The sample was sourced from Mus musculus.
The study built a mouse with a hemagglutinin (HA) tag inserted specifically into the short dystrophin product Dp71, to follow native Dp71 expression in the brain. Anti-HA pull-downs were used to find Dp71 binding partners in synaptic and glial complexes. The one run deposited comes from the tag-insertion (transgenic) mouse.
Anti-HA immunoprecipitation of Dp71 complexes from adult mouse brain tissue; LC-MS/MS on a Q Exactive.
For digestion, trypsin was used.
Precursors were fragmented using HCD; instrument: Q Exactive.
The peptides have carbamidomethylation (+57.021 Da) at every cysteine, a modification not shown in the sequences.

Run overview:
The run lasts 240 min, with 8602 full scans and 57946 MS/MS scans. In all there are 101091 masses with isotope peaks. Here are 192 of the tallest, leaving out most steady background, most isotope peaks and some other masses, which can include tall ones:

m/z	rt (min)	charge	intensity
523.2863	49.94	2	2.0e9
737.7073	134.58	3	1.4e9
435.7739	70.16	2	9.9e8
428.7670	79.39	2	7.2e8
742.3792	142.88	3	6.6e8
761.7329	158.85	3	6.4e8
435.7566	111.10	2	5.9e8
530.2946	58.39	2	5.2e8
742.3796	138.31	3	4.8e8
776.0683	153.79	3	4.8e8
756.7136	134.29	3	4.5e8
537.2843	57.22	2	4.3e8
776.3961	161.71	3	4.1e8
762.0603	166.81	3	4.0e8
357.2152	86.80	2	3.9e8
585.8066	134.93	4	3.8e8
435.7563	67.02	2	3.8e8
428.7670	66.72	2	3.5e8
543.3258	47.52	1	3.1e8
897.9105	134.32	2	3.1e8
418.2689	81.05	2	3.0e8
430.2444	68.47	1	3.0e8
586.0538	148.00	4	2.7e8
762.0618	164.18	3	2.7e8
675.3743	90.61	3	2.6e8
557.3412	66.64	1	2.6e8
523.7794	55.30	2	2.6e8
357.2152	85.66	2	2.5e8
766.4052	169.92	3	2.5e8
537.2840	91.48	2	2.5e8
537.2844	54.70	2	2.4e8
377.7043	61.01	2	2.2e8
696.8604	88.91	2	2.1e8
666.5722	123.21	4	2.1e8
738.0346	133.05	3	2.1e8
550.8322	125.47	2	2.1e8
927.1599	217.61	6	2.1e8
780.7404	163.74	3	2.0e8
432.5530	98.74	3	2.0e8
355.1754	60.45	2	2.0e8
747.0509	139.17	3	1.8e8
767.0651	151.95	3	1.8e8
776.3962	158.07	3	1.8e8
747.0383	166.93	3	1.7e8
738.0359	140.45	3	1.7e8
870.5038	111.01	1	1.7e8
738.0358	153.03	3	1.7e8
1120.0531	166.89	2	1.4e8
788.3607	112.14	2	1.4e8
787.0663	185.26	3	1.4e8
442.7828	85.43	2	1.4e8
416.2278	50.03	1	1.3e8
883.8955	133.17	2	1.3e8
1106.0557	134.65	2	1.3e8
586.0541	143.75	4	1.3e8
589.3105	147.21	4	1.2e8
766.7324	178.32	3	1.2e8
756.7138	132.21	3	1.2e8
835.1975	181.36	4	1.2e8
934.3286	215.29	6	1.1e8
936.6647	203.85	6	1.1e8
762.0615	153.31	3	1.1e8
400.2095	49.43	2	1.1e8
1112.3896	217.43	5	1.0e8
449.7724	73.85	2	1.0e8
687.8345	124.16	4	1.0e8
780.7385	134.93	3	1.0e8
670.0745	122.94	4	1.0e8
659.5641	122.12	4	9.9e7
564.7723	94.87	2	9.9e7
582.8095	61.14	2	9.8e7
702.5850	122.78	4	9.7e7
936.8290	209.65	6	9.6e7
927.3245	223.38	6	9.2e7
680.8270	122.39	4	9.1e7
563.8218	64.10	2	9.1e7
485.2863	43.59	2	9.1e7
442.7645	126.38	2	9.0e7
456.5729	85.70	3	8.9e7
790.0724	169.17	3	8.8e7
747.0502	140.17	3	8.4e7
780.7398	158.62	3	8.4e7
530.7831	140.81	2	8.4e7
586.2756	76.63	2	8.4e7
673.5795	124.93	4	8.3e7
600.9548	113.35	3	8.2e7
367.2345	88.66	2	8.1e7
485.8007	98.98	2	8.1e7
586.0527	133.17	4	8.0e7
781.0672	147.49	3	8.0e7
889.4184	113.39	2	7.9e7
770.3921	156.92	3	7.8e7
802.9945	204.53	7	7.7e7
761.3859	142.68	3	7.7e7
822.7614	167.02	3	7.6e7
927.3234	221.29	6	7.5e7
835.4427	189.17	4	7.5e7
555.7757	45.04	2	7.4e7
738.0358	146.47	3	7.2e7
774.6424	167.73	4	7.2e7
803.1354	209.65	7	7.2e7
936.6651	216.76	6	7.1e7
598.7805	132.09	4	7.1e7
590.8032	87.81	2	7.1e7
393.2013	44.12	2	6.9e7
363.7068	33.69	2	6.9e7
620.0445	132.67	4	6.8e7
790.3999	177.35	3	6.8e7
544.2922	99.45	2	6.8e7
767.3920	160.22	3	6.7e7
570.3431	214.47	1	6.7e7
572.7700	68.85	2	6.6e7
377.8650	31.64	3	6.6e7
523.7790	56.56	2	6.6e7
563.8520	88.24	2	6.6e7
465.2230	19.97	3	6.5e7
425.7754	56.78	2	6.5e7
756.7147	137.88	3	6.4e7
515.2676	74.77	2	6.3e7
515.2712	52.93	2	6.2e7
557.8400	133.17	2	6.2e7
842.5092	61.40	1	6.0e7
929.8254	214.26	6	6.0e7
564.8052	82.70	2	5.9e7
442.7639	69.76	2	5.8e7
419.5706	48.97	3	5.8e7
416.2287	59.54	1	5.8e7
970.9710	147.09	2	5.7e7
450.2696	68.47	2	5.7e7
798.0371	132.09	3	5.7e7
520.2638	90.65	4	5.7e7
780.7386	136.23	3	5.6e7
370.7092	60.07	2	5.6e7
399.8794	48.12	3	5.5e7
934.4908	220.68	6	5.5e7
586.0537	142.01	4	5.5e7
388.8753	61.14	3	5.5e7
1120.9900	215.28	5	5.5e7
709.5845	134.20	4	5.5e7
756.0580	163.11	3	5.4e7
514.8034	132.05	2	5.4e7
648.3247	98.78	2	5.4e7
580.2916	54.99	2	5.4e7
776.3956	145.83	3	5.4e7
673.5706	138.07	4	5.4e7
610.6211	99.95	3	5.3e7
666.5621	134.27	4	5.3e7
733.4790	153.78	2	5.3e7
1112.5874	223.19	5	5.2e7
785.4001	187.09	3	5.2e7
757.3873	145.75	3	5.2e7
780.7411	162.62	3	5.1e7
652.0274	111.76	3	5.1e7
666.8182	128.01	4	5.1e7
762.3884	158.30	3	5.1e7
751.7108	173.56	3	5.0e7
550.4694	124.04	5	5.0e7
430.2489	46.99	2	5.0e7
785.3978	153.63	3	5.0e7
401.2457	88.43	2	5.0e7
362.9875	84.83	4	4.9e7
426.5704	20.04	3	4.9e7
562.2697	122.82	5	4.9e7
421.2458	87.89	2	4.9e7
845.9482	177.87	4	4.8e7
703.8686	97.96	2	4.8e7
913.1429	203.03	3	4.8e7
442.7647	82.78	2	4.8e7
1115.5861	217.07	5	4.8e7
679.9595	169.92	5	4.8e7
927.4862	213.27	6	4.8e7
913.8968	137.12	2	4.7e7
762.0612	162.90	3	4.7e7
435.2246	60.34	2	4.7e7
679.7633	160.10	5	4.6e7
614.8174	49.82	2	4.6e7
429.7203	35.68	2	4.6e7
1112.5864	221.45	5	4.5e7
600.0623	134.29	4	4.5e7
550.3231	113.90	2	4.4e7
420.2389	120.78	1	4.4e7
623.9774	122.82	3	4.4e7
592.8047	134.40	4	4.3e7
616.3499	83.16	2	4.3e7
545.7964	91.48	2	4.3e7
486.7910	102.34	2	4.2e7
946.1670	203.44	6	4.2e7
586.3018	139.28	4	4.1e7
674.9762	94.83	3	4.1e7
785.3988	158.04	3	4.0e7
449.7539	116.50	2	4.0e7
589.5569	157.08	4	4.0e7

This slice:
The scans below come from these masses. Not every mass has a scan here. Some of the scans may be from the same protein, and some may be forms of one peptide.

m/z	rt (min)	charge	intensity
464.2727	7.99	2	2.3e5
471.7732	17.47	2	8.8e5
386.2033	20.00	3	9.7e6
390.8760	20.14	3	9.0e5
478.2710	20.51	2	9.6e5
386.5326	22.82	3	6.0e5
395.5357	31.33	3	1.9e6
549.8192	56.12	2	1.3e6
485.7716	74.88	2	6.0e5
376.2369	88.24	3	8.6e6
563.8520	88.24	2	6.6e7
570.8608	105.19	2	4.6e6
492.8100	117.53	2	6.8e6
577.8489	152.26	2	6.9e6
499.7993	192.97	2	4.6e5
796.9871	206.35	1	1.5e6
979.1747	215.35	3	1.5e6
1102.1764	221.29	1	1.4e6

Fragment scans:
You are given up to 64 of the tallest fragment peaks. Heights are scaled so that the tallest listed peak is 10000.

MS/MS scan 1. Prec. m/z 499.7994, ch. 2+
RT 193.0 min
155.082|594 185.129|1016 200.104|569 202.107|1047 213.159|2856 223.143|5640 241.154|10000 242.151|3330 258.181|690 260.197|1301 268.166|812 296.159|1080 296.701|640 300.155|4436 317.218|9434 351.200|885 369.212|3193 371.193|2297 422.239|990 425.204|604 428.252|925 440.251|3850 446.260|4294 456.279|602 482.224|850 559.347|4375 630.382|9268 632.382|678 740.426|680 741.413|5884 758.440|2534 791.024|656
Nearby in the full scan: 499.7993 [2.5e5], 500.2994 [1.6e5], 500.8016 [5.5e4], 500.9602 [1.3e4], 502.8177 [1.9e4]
Peptide matches:
#1 [Formyl]-VLQALEGLK	fairly high
Peaks accounted for: 260.197 -> y2+; 317.218 -> y3+; 446.260 -> y4+; 559.347 -> y5+; 630.382 -> y6+; 758.440 -> y7+; 241.154 -> b2+; 369.212 -> b3+; 440.251 -> b4+; 428.252 -> y4-H2O+; 740.426 -> y7-H2O+; 741.413 -> y7-NH3+; 223.143 -> b2-H2O+; 351.200 -> b3-H2O+; 422.239 -> b4-H2O+; 213.159 -> a2+; 185.129 -> AL internal; 200.104 -> QA internal; 242.151 -> LQ internal; 300.155 -> LEG internal; 371.193 -> ALEG internal

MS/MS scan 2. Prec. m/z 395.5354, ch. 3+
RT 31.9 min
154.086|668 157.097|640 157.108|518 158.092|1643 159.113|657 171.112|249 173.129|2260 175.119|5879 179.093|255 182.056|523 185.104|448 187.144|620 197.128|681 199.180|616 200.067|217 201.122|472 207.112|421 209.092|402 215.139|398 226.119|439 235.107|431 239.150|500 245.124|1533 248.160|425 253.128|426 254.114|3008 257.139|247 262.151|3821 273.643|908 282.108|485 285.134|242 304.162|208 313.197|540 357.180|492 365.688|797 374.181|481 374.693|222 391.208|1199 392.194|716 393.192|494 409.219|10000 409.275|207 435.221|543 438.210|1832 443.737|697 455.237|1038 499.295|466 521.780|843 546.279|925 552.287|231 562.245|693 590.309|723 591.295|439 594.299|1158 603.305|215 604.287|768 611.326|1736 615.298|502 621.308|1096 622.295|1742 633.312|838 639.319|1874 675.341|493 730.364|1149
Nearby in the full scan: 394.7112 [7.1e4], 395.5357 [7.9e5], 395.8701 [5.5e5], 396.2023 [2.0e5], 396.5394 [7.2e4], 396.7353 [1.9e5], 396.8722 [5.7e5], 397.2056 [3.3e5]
Peptide matches:
#1 [Formyl]-NGVRPSHFSR	fairly high
Peaks accounted for: 175.119 -> y1+; 262.151 -> y2+; 409.219 -> y3+; 546.279 -> y4+; 273.643 -> y4++; 633.312 -> y5+; 730.364 -> y6+; 365.688 -> y6++; 443.737 -> y7++; 521.780 -> y9++; 200.067 -> b2+; 455.237 -> b4+; 552.287 -> b5+; 639.319 -> b6+; 157.108 -> y1-H2O+; 158.092 -> y1-NH3+; 245.124 -> y2-NH3+; 391.208 -> y3-H2O+; 392.194 -> y3-NH3+; 615.298 -> y5-H2O+; 435.221 -> y7-NH3++; 182.056 -> b2-H2O+; 282.108 -> b3-NH3+; 438.210 -> b4-NH3+; 621.308 -> b6-H2O+; 622.295 -> b6-NH3+; 611.326 -> a6+; 157.097 -> GV internal; 207.112 -> FS-CO internal; 235.107 -> FS internal; 257.139 -> HF-CO internal; 285.134 -> HF internal; 313.197 -> GVR internal

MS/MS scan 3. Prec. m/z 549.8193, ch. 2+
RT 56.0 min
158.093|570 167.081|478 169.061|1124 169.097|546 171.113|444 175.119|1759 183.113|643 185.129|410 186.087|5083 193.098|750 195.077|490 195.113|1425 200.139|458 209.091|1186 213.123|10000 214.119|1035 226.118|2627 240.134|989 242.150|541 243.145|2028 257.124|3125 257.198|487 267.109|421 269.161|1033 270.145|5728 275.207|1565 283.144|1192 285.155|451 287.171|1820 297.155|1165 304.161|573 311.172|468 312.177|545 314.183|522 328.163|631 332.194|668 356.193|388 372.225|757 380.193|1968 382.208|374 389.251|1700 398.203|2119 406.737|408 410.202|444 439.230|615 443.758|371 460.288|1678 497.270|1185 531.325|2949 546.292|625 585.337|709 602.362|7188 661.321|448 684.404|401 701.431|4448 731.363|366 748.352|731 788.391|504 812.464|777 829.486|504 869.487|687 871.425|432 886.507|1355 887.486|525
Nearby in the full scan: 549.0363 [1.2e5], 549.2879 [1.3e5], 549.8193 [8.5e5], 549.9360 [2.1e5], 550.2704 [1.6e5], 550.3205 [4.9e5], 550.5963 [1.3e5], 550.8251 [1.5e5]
Peptide matches:
#1 [Formyl]-IAGQVAAANKK	fairly high
Peaks accounted for: 275.207 -> y2+; 389.251 -> y3+; 460.288 -> y4+; 531.325 -> y5+; 602.362 -> y6+; 701.431 -> y7+; 829.486 -> y8+; 886.507 -> y9+; 443.758 -> y9++; 213.123 -> b2+; 270.145 -> b3+; 398.203 -> b4+; 497.270 -> b5+; 257.198 -> y2-H2O+; 372.225 -> y3-NH3+; 585.337 -> y6-NH3+; 684.404 -> y7-NH3+; 812.464 -> y8-NH3+; 406.737 -> y8-NH3++; 869.487 -> y9-NH3+; 195.113 -> b2-H2O+; 380.193 -> b4-H2O+; 185.129 -> a2+; 242.150 -> a3+; 158.093 -> GQ-CO internal; 171.113 -> VA internal; 186.087 -> GQ internal; 214.119 -> AAA internal; 243.145 -> NK internal; 257.124 -> AGQ internal; 285.155 -> GQV internal; 314.183 -> ANK internal; 328.163 -> AAAN internal; 356.193 -> AGQV internal

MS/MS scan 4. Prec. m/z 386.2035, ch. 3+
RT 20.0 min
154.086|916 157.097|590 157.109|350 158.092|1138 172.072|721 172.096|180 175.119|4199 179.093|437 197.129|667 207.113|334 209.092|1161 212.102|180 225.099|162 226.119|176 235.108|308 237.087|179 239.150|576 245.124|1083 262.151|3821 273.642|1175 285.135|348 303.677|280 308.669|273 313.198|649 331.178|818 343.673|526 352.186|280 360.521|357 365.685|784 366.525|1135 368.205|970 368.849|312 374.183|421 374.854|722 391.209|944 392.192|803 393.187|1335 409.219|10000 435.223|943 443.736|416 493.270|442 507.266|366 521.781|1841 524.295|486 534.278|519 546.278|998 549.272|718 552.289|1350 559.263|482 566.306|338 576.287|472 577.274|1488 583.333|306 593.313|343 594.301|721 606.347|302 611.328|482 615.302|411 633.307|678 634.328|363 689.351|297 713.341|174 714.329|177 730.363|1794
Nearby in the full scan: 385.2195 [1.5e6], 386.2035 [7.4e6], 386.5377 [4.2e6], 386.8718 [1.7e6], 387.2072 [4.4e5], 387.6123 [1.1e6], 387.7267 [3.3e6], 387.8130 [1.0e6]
Relative to scan 2, the neutral mass is about 28.00 Da lighter. The peaks in common include scan 2's y3+, y4+, y4++, y5+, y6+, y6++, y7++ and y9++. Moved by the same mass: scan 2's b2+ to 172.072, b5+ to 524.295, b6+ to 611.328.
Peptide matches:
#1 NGVRPSHFSR	high
Peaks accounted for: 175.119 -> y1+; 262.151 -> y2+; 409.219 -> y3+; 546.278 -> y4+; 273.642 -> y4++; 633.307 -> y5+; 730.363 -> y6+; 365.685 -> y6++; 443.736 -> y7++; 493.270 -> y8++; 521.781 -> y9++; 172.072 -> b2+; 524.295 -> b5+; 611.328 -> b6+; 157.109 -> y1-H2O+; 158.092 -> y1-NH3+; 245.124 -> y2-NH3+; 391.209 -> y3-H2O+; 392.192 -> y3-NH3+; 615.302 -> y5-H2O+; 713.341 -> y6-NH3+; 435.223 -> y7-NH3++; 507.266 -> b5-NH3+; 593.313 -> b6-H2O+; 594.301 -> b6-NH3+; 583.333 -> a6+; 157.097 -> GV internal; 207.113 -> FS-CO internal; 225.099 -> SH internal; 235.108 -> FS internal; 285.135 -> HF internal; 313.198 -> GVR internal

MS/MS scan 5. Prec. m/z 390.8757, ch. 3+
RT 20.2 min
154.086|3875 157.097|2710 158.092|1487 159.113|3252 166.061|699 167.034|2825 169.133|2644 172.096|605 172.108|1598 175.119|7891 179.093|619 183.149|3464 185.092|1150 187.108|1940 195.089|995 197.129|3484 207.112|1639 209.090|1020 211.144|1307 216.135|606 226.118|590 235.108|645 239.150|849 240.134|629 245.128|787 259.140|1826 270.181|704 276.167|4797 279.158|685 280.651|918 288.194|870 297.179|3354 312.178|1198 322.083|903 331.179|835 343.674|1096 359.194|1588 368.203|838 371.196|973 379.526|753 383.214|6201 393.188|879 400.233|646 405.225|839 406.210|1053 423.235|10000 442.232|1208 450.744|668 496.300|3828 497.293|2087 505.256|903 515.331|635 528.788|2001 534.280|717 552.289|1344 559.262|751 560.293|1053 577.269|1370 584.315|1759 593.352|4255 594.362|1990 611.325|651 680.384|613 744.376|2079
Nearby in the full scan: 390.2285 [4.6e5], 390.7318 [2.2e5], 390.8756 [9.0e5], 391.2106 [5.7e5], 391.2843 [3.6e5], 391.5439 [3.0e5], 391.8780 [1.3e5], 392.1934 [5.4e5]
Relative to scan 4, this peptide measures about 14.02 Da heavier. The peaks in common include that scan's b6+. Moved by the same mass, divided by the ion's charge: scan 4's y2+ to 276.167, y3+ to 423.235, y4+ to 560.293, y4++ to 280.651, y6+ to 744.376.
Peptide matches:
#1 NGVRPSHFSR[Methyl]	medium
Peaks accounted for: 276.167 -> y2+; 423.235 -> y3+; 560.293 -> y4+; 280.651 -> y4++; 744.376 -> y6+; 450.744 -> y7++; 528.788 -> y9++; 611.325 -> b6+; 172.108 -> y1-NH3+; 259.140 -> y2-NH3+; 405.225 -> y3-H2O+; 406.210 -> y3-NH3+; 442.232 -> y7-NH3++

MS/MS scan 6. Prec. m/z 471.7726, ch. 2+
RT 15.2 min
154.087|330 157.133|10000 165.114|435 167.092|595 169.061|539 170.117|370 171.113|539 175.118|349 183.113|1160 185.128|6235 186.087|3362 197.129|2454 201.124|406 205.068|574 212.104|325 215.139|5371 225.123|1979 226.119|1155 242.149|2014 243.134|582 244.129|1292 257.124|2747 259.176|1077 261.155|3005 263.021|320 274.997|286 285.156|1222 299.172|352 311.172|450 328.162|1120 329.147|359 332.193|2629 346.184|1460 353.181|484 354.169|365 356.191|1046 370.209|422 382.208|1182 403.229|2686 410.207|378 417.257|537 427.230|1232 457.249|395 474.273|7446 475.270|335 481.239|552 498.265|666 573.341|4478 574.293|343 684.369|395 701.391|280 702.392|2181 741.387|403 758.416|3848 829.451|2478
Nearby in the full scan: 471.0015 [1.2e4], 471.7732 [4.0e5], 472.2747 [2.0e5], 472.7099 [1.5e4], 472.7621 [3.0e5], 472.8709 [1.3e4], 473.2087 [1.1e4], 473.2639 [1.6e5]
Peptide matches:
#1 IAGQVAAANK	high
Peaks accounted for: 261.155 -> y2+; 332.193 -> y3+; 403.229 -> y4+; 474.273 -> y5+; 573.341 -> y6+; 701.391 -> y7+; 758.416 -> y8+; 829.451 -> y9+; 185.128 -> b2+; 242.149 -> b3+; 370.209 -> b4+; 244.129 -> y2-NH3+; 684.369 -> y7-NH3+; 741.387 -> y8-NH3+; 353.181 -> b4-NH3+; 157.133 -> a2+; 171.113 -> VA internal; 186.087 -> GQ internal; 257.124 -> AGQ internal; 285.156 -> GQV internal; 299.172 -> QVA internal; 328.162 -> AAAN internal; 356.191 -> AGQV internal

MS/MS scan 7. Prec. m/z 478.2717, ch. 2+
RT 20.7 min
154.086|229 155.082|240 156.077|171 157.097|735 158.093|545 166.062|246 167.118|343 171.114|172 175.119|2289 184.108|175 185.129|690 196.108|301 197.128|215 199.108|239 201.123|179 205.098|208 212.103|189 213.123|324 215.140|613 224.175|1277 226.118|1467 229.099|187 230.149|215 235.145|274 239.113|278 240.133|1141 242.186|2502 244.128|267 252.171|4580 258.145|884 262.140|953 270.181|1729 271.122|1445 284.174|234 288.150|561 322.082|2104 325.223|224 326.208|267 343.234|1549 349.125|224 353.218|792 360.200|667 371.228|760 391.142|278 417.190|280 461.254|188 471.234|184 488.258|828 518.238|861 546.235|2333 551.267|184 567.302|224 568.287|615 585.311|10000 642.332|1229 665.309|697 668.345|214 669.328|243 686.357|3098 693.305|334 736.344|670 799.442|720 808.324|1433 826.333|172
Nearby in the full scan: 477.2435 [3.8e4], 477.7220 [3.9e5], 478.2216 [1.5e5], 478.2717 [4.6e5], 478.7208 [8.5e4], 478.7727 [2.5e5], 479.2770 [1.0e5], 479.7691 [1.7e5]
Peptide matches:
#1 [Formyl]-KLTPQGQR	fairly high
Peaks accounted for: 175.119 -> y1+; 360.200 -> y3+; 488.258 -> y4+; 585.311 -> y5+; 686.357 -> y6+; 799.442 -> y7+; 157.097 -> b1+; 270.181 -> b2+; 371.228 -> b3+; 158.093 -> y1-NH3+; 471.234 -> y4-NH3+; 568.287 -> y5-NH3+; 668.345 -> y6-H2O+; 669.328 -> y6-NH3+; 252.171 -> b2-H2O+; 353.218 -> b3-H2O+; 242.186 -> a2+; 343.234 -> a3+; 171.114 -> TP-CO internal; 197.128 -> LT-H2O internal; 199.108 -> TP internal; 215.140 -> LT internal; 226.118 -> PQ internal

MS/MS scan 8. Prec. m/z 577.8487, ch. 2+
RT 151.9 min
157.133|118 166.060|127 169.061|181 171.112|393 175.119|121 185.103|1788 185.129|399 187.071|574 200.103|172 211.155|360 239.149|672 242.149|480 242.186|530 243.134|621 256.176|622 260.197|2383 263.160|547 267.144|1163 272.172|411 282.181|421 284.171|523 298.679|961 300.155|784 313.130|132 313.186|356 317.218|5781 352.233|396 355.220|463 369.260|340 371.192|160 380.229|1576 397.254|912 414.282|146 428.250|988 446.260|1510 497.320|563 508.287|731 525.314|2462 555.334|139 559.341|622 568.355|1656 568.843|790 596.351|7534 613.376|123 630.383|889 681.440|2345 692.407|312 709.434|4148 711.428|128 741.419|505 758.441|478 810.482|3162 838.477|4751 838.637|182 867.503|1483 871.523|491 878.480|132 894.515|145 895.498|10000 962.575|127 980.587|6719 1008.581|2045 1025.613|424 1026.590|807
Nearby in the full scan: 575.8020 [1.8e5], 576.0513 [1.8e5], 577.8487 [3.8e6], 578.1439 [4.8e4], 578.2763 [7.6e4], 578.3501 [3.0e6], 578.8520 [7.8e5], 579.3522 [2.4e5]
Relative to scan 1, this peptide measures about 156.10 Da heavier. The peaks in common include that scan's y2+, y3+, y4+, y5+, y6+ and y7+. Moved by the same mass: that scan's b2+ to 397.254 (b3+ here), b3+ to 525.314 (b4+ here), b4+ to 596.351 (b5+ here).
Peptide matches:
#1 [Formyl]-RVLQALEGLK	fairly high
Peaks accounted for: 260.197 -> y2+; 317.218 -> y3+; 446.260 -> y4+; 559.341 -> y5+; 630.383 -> y6+; 758.441 -> y7+; 871.523 -> y8+; 185.103 -> b1+; 284.171 -> b2+; 397.254 -> b3+; 525.314 -> b4+; 596.351 -> b5+; 298.679 -> b5++; 709.434 -> b6+; 355.220 -> b6++; 838.477 -> b7+; 895.498 -> b8+; 1008.581 -> b9+; 242.186 -> y2-H2O+; 428.250 -> y4-H2O+; 741.419 -> y7-NH3+; 267.144 -> b2-NH3+; 380.229 -> b3-NH3+; 508.287 -> b4-NH3+; 692.407 -> b6-NH3+; 256.176 -> a2+; 369.260 -> a3+; 497.320 -> a4+; 568.355 -> a5+; 681.440 -> a6+; 810.482 -> a7+; 867.503 -> a8+; 980.587 -> a9+; 568.843 -> parent-H2O++; 157.133 -> AL-CO internal; 169.061 -> EG-H2O internal; 171.112 -> GL internal; 185.129 -> AL internal; 187.071 -> EG internal; 200.103 -> QA internal; 242.149 -> LQ internal; 243.134 -> LE internal; 300.155 -> LEG internal; 313.186 -> LQA internal; 371.192 -> ALEG internal

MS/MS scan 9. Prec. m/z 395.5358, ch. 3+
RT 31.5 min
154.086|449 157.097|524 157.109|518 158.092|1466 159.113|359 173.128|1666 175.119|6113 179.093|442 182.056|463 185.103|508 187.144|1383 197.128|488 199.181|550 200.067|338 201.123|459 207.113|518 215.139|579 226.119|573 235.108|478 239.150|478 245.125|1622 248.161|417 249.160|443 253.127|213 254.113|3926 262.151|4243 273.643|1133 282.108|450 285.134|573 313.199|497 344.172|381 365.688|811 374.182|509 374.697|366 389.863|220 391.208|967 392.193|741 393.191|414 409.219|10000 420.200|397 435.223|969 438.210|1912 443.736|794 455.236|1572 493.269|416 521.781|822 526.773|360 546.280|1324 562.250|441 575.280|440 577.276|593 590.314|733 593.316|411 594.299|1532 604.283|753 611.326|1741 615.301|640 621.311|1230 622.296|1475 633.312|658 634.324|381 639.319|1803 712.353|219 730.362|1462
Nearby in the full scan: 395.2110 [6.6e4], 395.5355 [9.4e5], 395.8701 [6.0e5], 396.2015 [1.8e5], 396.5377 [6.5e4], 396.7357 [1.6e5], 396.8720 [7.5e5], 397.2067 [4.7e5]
Same precursor as scan 2 and at about the same time. The peaks in common include that scan's y3+, y4+, y4++, y5+, y6+, y6++, y7++ and y9++.
Peptide matches:
#1 [Formyl]-NGVRPSHFSR	fairly high
Peaks accounted for: 175.119 -> y1+; 262.151 -> y2+; 409.219 -> y3+; 546.280 -> y4+; 273.643 -> y4++; 633.312 -> y5+; 730.362 -> y6+; 365.688 -> y6++; 443.736 -> y7++; 493.269 -> y8++; 521.781 -> y9++; 200.067 -> b2+; 455.236 -> b4+; 639.319 -> b6+; 157.109 -> y1-H2O+; 158.092 -> y1-NH3+; 245.125 -> y2-NH3+; 391.208 -> y3-H2O+; 392.193 -> y3-NH3+; 615.301 -> y5-H2O+; 712.353 -> y6-H2O+; 435.223 -> y7-NH3++; 182.056 -> b2-H2O+; 282.108 -> b3-NH3+; 438.210 -> b4-NH3+; 621.311 -> b6-H2O+; 622.296 -> b6-NH3+; 611.326 -> a6+; 389.863 -> parent-NH3+++; 157.097 -> GV internal; 207.113 -> FS-CO internal; 235.108 -> FS internal; 285.134 -> HF internal; 313.199 -> GVR internal

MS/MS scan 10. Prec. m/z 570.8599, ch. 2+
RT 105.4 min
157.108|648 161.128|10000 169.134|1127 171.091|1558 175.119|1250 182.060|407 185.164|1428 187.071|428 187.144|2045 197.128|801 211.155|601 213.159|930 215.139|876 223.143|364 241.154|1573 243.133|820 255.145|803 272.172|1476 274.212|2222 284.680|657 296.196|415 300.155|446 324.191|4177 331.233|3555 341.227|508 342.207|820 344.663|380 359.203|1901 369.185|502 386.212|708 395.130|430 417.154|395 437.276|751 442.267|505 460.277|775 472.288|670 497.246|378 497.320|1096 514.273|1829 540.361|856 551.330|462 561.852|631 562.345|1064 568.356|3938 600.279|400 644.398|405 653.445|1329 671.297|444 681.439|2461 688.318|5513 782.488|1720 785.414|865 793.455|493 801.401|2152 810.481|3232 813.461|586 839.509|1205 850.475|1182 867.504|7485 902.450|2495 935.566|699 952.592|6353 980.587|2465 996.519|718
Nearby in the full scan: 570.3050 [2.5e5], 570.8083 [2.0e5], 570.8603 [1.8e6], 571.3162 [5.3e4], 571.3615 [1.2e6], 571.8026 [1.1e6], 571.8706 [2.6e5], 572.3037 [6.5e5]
Peptide matches: no peptide assigned

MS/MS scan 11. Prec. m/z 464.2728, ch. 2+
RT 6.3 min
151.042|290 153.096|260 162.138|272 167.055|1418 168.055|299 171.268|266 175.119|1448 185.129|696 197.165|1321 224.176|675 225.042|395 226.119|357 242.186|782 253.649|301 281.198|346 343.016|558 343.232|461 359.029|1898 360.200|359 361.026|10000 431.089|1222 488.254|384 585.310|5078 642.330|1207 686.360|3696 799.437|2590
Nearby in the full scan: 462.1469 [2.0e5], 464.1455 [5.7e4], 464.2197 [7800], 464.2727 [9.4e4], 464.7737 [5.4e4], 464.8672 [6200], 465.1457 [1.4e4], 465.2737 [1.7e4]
Compared with scan 7, this peptide measures about 28.00 Da lighter. Recurring here: scan 7's y1+, y3+, y4+, y5+, y6+ and y7+. Shifted by that mass: that scan's b2+ to 242.186, b3+ to 343.232.
Peptide matches:
#1 KLTPQGQR	high
Peaks accounted for: 175.119 -> y1+; 360.200 -> y3+; 488.254 -> y4+; 585.310 -> y5+; 686.360 -> y6+; 799.437 -> y7+; 242.186 -> b2+; 343.232 -> b3+; 224.176 -> b2-H2O+; 226.119 -> PQ internal

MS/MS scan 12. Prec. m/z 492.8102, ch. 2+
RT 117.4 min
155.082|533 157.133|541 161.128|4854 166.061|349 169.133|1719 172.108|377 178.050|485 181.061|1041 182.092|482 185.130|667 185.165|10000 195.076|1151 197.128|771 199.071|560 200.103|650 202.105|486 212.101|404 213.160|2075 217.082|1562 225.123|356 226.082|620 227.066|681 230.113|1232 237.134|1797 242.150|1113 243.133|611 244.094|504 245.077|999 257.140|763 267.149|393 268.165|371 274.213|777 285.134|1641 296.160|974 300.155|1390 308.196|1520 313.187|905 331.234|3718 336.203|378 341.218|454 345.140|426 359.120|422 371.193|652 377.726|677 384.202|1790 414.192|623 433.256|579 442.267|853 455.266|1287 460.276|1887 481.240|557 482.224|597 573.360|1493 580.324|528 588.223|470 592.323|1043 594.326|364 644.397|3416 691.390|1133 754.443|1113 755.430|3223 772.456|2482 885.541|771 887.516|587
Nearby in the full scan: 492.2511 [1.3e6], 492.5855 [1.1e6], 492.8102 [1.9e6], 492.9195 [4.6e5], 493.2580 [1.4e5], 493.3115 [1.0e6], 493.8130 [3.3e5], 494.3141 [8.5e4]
Peptide matches: no reliable match

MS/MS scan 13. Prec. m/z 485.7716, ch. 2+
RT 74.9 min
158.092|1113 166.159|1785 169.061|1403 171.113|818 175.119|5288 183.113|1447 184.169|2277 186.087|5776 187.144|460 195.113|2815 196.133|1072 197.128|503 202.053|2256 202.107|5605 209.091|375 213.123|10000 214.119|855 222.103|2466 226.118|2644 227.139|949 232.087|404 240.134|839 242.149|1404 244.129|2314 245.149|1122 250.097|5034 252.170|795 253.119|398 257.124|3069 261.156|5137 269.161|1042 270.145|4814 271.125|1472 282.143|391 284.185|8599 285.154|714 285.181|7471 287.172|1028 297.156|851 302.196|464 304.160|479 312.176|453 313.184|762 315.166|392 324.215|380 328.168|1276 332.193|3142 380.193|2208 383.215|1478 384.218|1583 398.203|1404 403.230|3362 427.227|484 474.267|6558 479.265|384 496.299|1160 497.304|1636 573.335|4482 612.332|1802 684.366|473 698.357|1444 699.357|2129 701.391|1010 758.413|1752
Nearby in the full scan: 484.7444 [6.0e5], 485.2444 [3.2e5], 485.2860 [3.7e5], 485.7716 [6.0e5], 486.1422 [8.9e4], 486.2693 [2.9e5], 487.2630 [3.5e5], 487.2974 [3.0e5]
Relative to scan 6, the neutral mass is about 28.00 Da heavier. The peaks in common include that scan's y2+, y3+, y4+, y5+, y6+, y7+ and y8+. Shifted by that mass: scan 6's b2+ to 213.123, b3+ to 270.145, b4+ to 398.203.
Peptide matches:
#1 [Formyl]-IAGQVAAANK	fairly high
Peaks accounted for: 261.156 -> y2+; 332.193 -> y3+; 403.230 -> y4+; 474.267 -> y5+; 573.335 -> y6+; 287.172 -> y6++; 701.391 -> y7+; 758.413 -> y8+; 213.123 -> b2+; 270.145 -> b3+; 398.203 -> b4+; 244.129 -> y2-NH3+; 315.166 -> y3-NH3+; 684.366 -> y7-NH3+; 195.113 -> b2-H2O+; 380.193 -> b4-H2O+; 479.265 -> b5-H2O+; 242.149 -> a3+; 214.119 -> AAA internal; 257.124 -> AGQ internal; 285.154 -> GQV internal; 313.184 -> VAAA internal

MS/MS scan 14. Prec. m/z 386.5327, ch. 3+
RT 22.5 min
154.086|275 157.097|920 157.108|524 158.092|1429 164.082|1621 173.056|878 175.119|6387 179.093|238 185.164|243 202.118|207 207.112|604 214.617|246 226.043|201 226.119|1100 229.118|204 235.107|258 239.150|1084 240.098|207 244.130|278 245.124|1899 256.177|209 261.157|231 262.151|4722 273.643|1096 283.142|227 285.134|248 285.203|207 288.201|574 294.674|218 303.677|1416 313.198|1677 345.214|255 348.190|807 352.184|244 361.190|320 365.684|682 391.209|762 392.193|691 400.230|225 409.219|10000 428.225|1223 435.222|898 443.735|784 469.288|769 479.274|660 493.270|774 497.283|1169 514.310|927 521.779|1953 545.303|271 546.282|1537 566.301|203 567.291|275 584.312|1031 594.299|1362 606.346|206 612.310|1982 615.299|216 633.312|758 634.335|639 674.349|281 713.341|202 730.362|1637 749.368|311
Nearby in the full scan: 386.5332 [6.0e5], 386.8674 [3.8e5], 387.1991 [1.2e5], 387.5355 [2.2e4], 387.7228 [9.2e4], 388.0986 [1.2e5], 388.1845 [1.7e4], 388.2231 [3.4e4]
Relative to scan 4, the neutral mass is about 0.99 Da heavier. The peaks in common include scan 4's y4+, y4++, y5+, y6+, y6++, y7++, y8++ and y9++. Moved by the same mass: scan 4's b2+ to 173.056, b6+ to 612.310.
Peptide matches:
#1 N[Deamidated]GVRPSHFSR	high
Peaks accounted for: 175.119 -> y1+; 262.151 -> y2+; 409.219 -> y3+; 546.282 -> y4+; 273.643 -> y4++; 633.312 -> y5+; 730.362 -> y6+; 365.684 -> y6++; 443.735 -> y7++; 493.270 -> y8++; 521.779 -> y9++; 348.190 -> y9+++; 173.056 -> b2+; 428.225 -> b4+; 214.617 -> b4++; 612.310 -> b6+; 749.368 -> b7+; 157.108 -> y1-H2O+; 158.092 -> y1-NH3+; 245.124 -> y2-NH3+; 391.209 -> y3-H2O+; 392.193 -> y3-NH3+; 615.299 -> y5-H2O+; 713.341 -> y6-NH3+; 435.222 -> y7-NH3++; 594.299 -> b6-H2O+; 244.130 -> a3+; 400.230 -> a4+; 584.312 -> a6+; 157.097 -> GV internal; 207.112 -> FS-CO internal; 235.107 -> FS internal; 256.177 -> VR internal; 285.134 -> HF internal; 313.198 -> GVR internal

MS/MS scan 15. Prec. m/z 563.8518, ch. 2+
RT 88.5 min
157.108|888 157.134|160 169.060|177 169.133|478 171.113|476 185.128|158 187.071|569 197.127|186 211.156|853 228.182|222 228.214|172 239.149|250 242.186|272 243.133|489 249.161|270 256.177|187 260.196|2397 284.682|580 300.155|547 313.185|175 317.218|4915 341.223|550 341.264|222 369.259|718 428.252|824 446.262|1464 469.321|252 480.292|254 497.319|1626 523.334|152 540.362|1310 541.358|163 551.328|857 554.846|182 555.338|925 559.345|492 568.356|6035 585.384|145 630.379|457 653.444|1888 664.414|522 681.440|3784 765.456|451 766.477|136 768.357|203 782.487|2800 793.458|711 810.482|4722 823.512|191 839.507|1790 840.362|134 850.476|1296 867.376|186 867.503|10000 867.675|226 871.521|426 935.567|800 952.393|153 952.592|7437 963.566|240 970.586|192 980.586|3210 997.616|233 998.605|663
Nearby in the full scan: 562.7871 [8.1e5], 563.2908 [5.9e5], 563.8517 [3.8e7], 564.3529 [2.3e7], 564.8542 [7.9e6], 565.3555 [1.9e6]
Relative to scan 8, the neutral mass is about 27.99 Da lighter. Recurring here: scan 8's y2+, y3+, y4+, y5+, y6+ and y8+. Moved by the same mass, divided by the ion's charge: scan 8's b2+ to 256.177, b3+ to 369.259, b4+ to 497.319, b5+ to 568.356, b5++ to 284.682.
Peptide matches:
#1 RVLQALEGLK	high
Peaks accounted for: 260.196 -> y2+; 317.218 -> y3+; 446.262 -> y4+; 559.345 -> y5+; 630.379 -> y6+; 871.521 -> y8+; 970.586 -> y9+; 256.177 -> b2+; 369.259 -> b3+; 497.319 -> b4+; 568.356 -> b5+; 284.682 -> b5++; 681.440 -> b6+; 341.223 -> b6++; 810.482 -> b7+; 867.503 -> b8+; 980.586 -> b9+; 242.186 -> y2-H2O+; 428.252 -> y4-H2O+; 239.149 -> b2-NH3+; 480.292 -> b4-NH3+; 551.328 -> b5-NH3+; 664.414 -> b6-NH3+; 793.458 -> b7-NH3+; 850.476 -> b8-NH3+; 963.566 -> b9-NH3+; 228.182 -> a2+; 341.264 -> a3+; 469.321 -> a4+; 540.362 -> a5+; 653.444 -> a6+; 782.487 -> a7+; 839.507 -> a8+; 952.592 -> a9+; 554.846 -> parent-H2O++; 555.338 -> parent-NH3++; 157.134 -> AL-CO internal; 169.060 -> EG-H2O internal; 171.113 -> GL internal; 185.128 -> AL internal; 187.071 -> EG internal; 243.133 -> LE internal; 300.155 -> LEG internal; 313.185 -> LQA internal

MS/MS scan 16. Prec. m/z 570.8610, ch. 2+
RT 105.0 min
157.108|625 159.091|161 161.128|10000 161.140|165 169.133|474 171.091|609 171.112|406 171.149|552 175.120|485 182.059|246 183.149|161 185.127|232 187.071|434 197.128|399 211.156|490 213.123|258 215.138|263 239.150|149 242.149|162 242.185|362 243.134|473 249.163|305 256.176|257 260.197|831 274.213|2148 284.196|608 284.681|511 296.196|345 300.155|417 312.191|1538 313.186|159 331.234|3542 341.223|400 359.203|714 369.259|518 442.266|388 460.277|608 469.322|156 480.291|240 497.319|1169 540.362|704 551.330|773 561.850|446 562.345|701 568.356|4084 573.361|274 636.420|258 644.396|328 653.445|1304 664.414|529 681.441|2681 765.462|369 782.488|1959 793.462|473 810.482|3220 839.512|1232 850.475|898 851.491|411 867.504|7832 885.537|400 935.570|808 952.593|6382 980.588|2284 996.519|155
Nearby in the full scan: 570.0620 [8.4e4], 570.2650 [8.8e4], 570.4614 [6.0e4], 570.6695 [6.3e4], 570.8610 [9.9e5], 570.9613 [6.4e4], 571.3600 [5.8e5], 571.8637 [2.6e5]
Peptide matches: none found

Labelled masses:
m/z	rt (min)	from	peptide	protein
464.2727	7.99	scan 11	KLTPQGQR	Rps19
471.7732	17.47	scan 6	IAGQVAAANK	Rps19
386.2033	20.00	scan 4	NGVRPSHFSR	Rps19
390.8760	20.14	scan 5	NGVRPSHFSR[Methyl] (uncertain)	Rps19, if the peptide is right
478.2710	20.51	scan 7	[Formyl]-KLTPQGQR	Rps19
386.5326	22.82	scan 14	N[Deamidated]GVRPSHFSR	Rps19
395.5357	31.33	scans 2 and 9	[Formyl]-NGVRPSHFSR	Rps19
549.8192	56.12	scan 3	[Formyl]-IAGQVAAANKK	Rps19
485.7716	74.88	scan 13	[Formyl]-IAGQVAAANK	Rps19
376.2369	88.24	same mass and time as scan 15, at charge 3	RVLQALEGLK	Rps19
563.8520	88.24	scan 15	RVLQALEGLK	Rps19
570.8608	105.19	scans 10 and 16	unassigned	-
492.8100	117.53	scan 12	unassigned	-
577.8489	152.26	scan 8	[Formyl]-RVLQALEGLK	Rps19
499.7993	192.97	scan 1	[Formyl]-VLQALEGLK	Rps19
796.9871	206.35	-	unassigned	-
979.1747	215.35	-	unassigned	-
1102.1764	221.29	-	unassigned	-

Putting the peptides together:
- Scans 1, 2, 3, 4, 6, 7, 8, 9, 11, 13, 14 and 15: 6 peptides of Small ribosomal subunit protein eS19 (Rps19, Q9CZX8). These scans cover residues 85-94, 102-111, 122-129 and 134-144 of its 145 residues. Scan 5 may belong here too.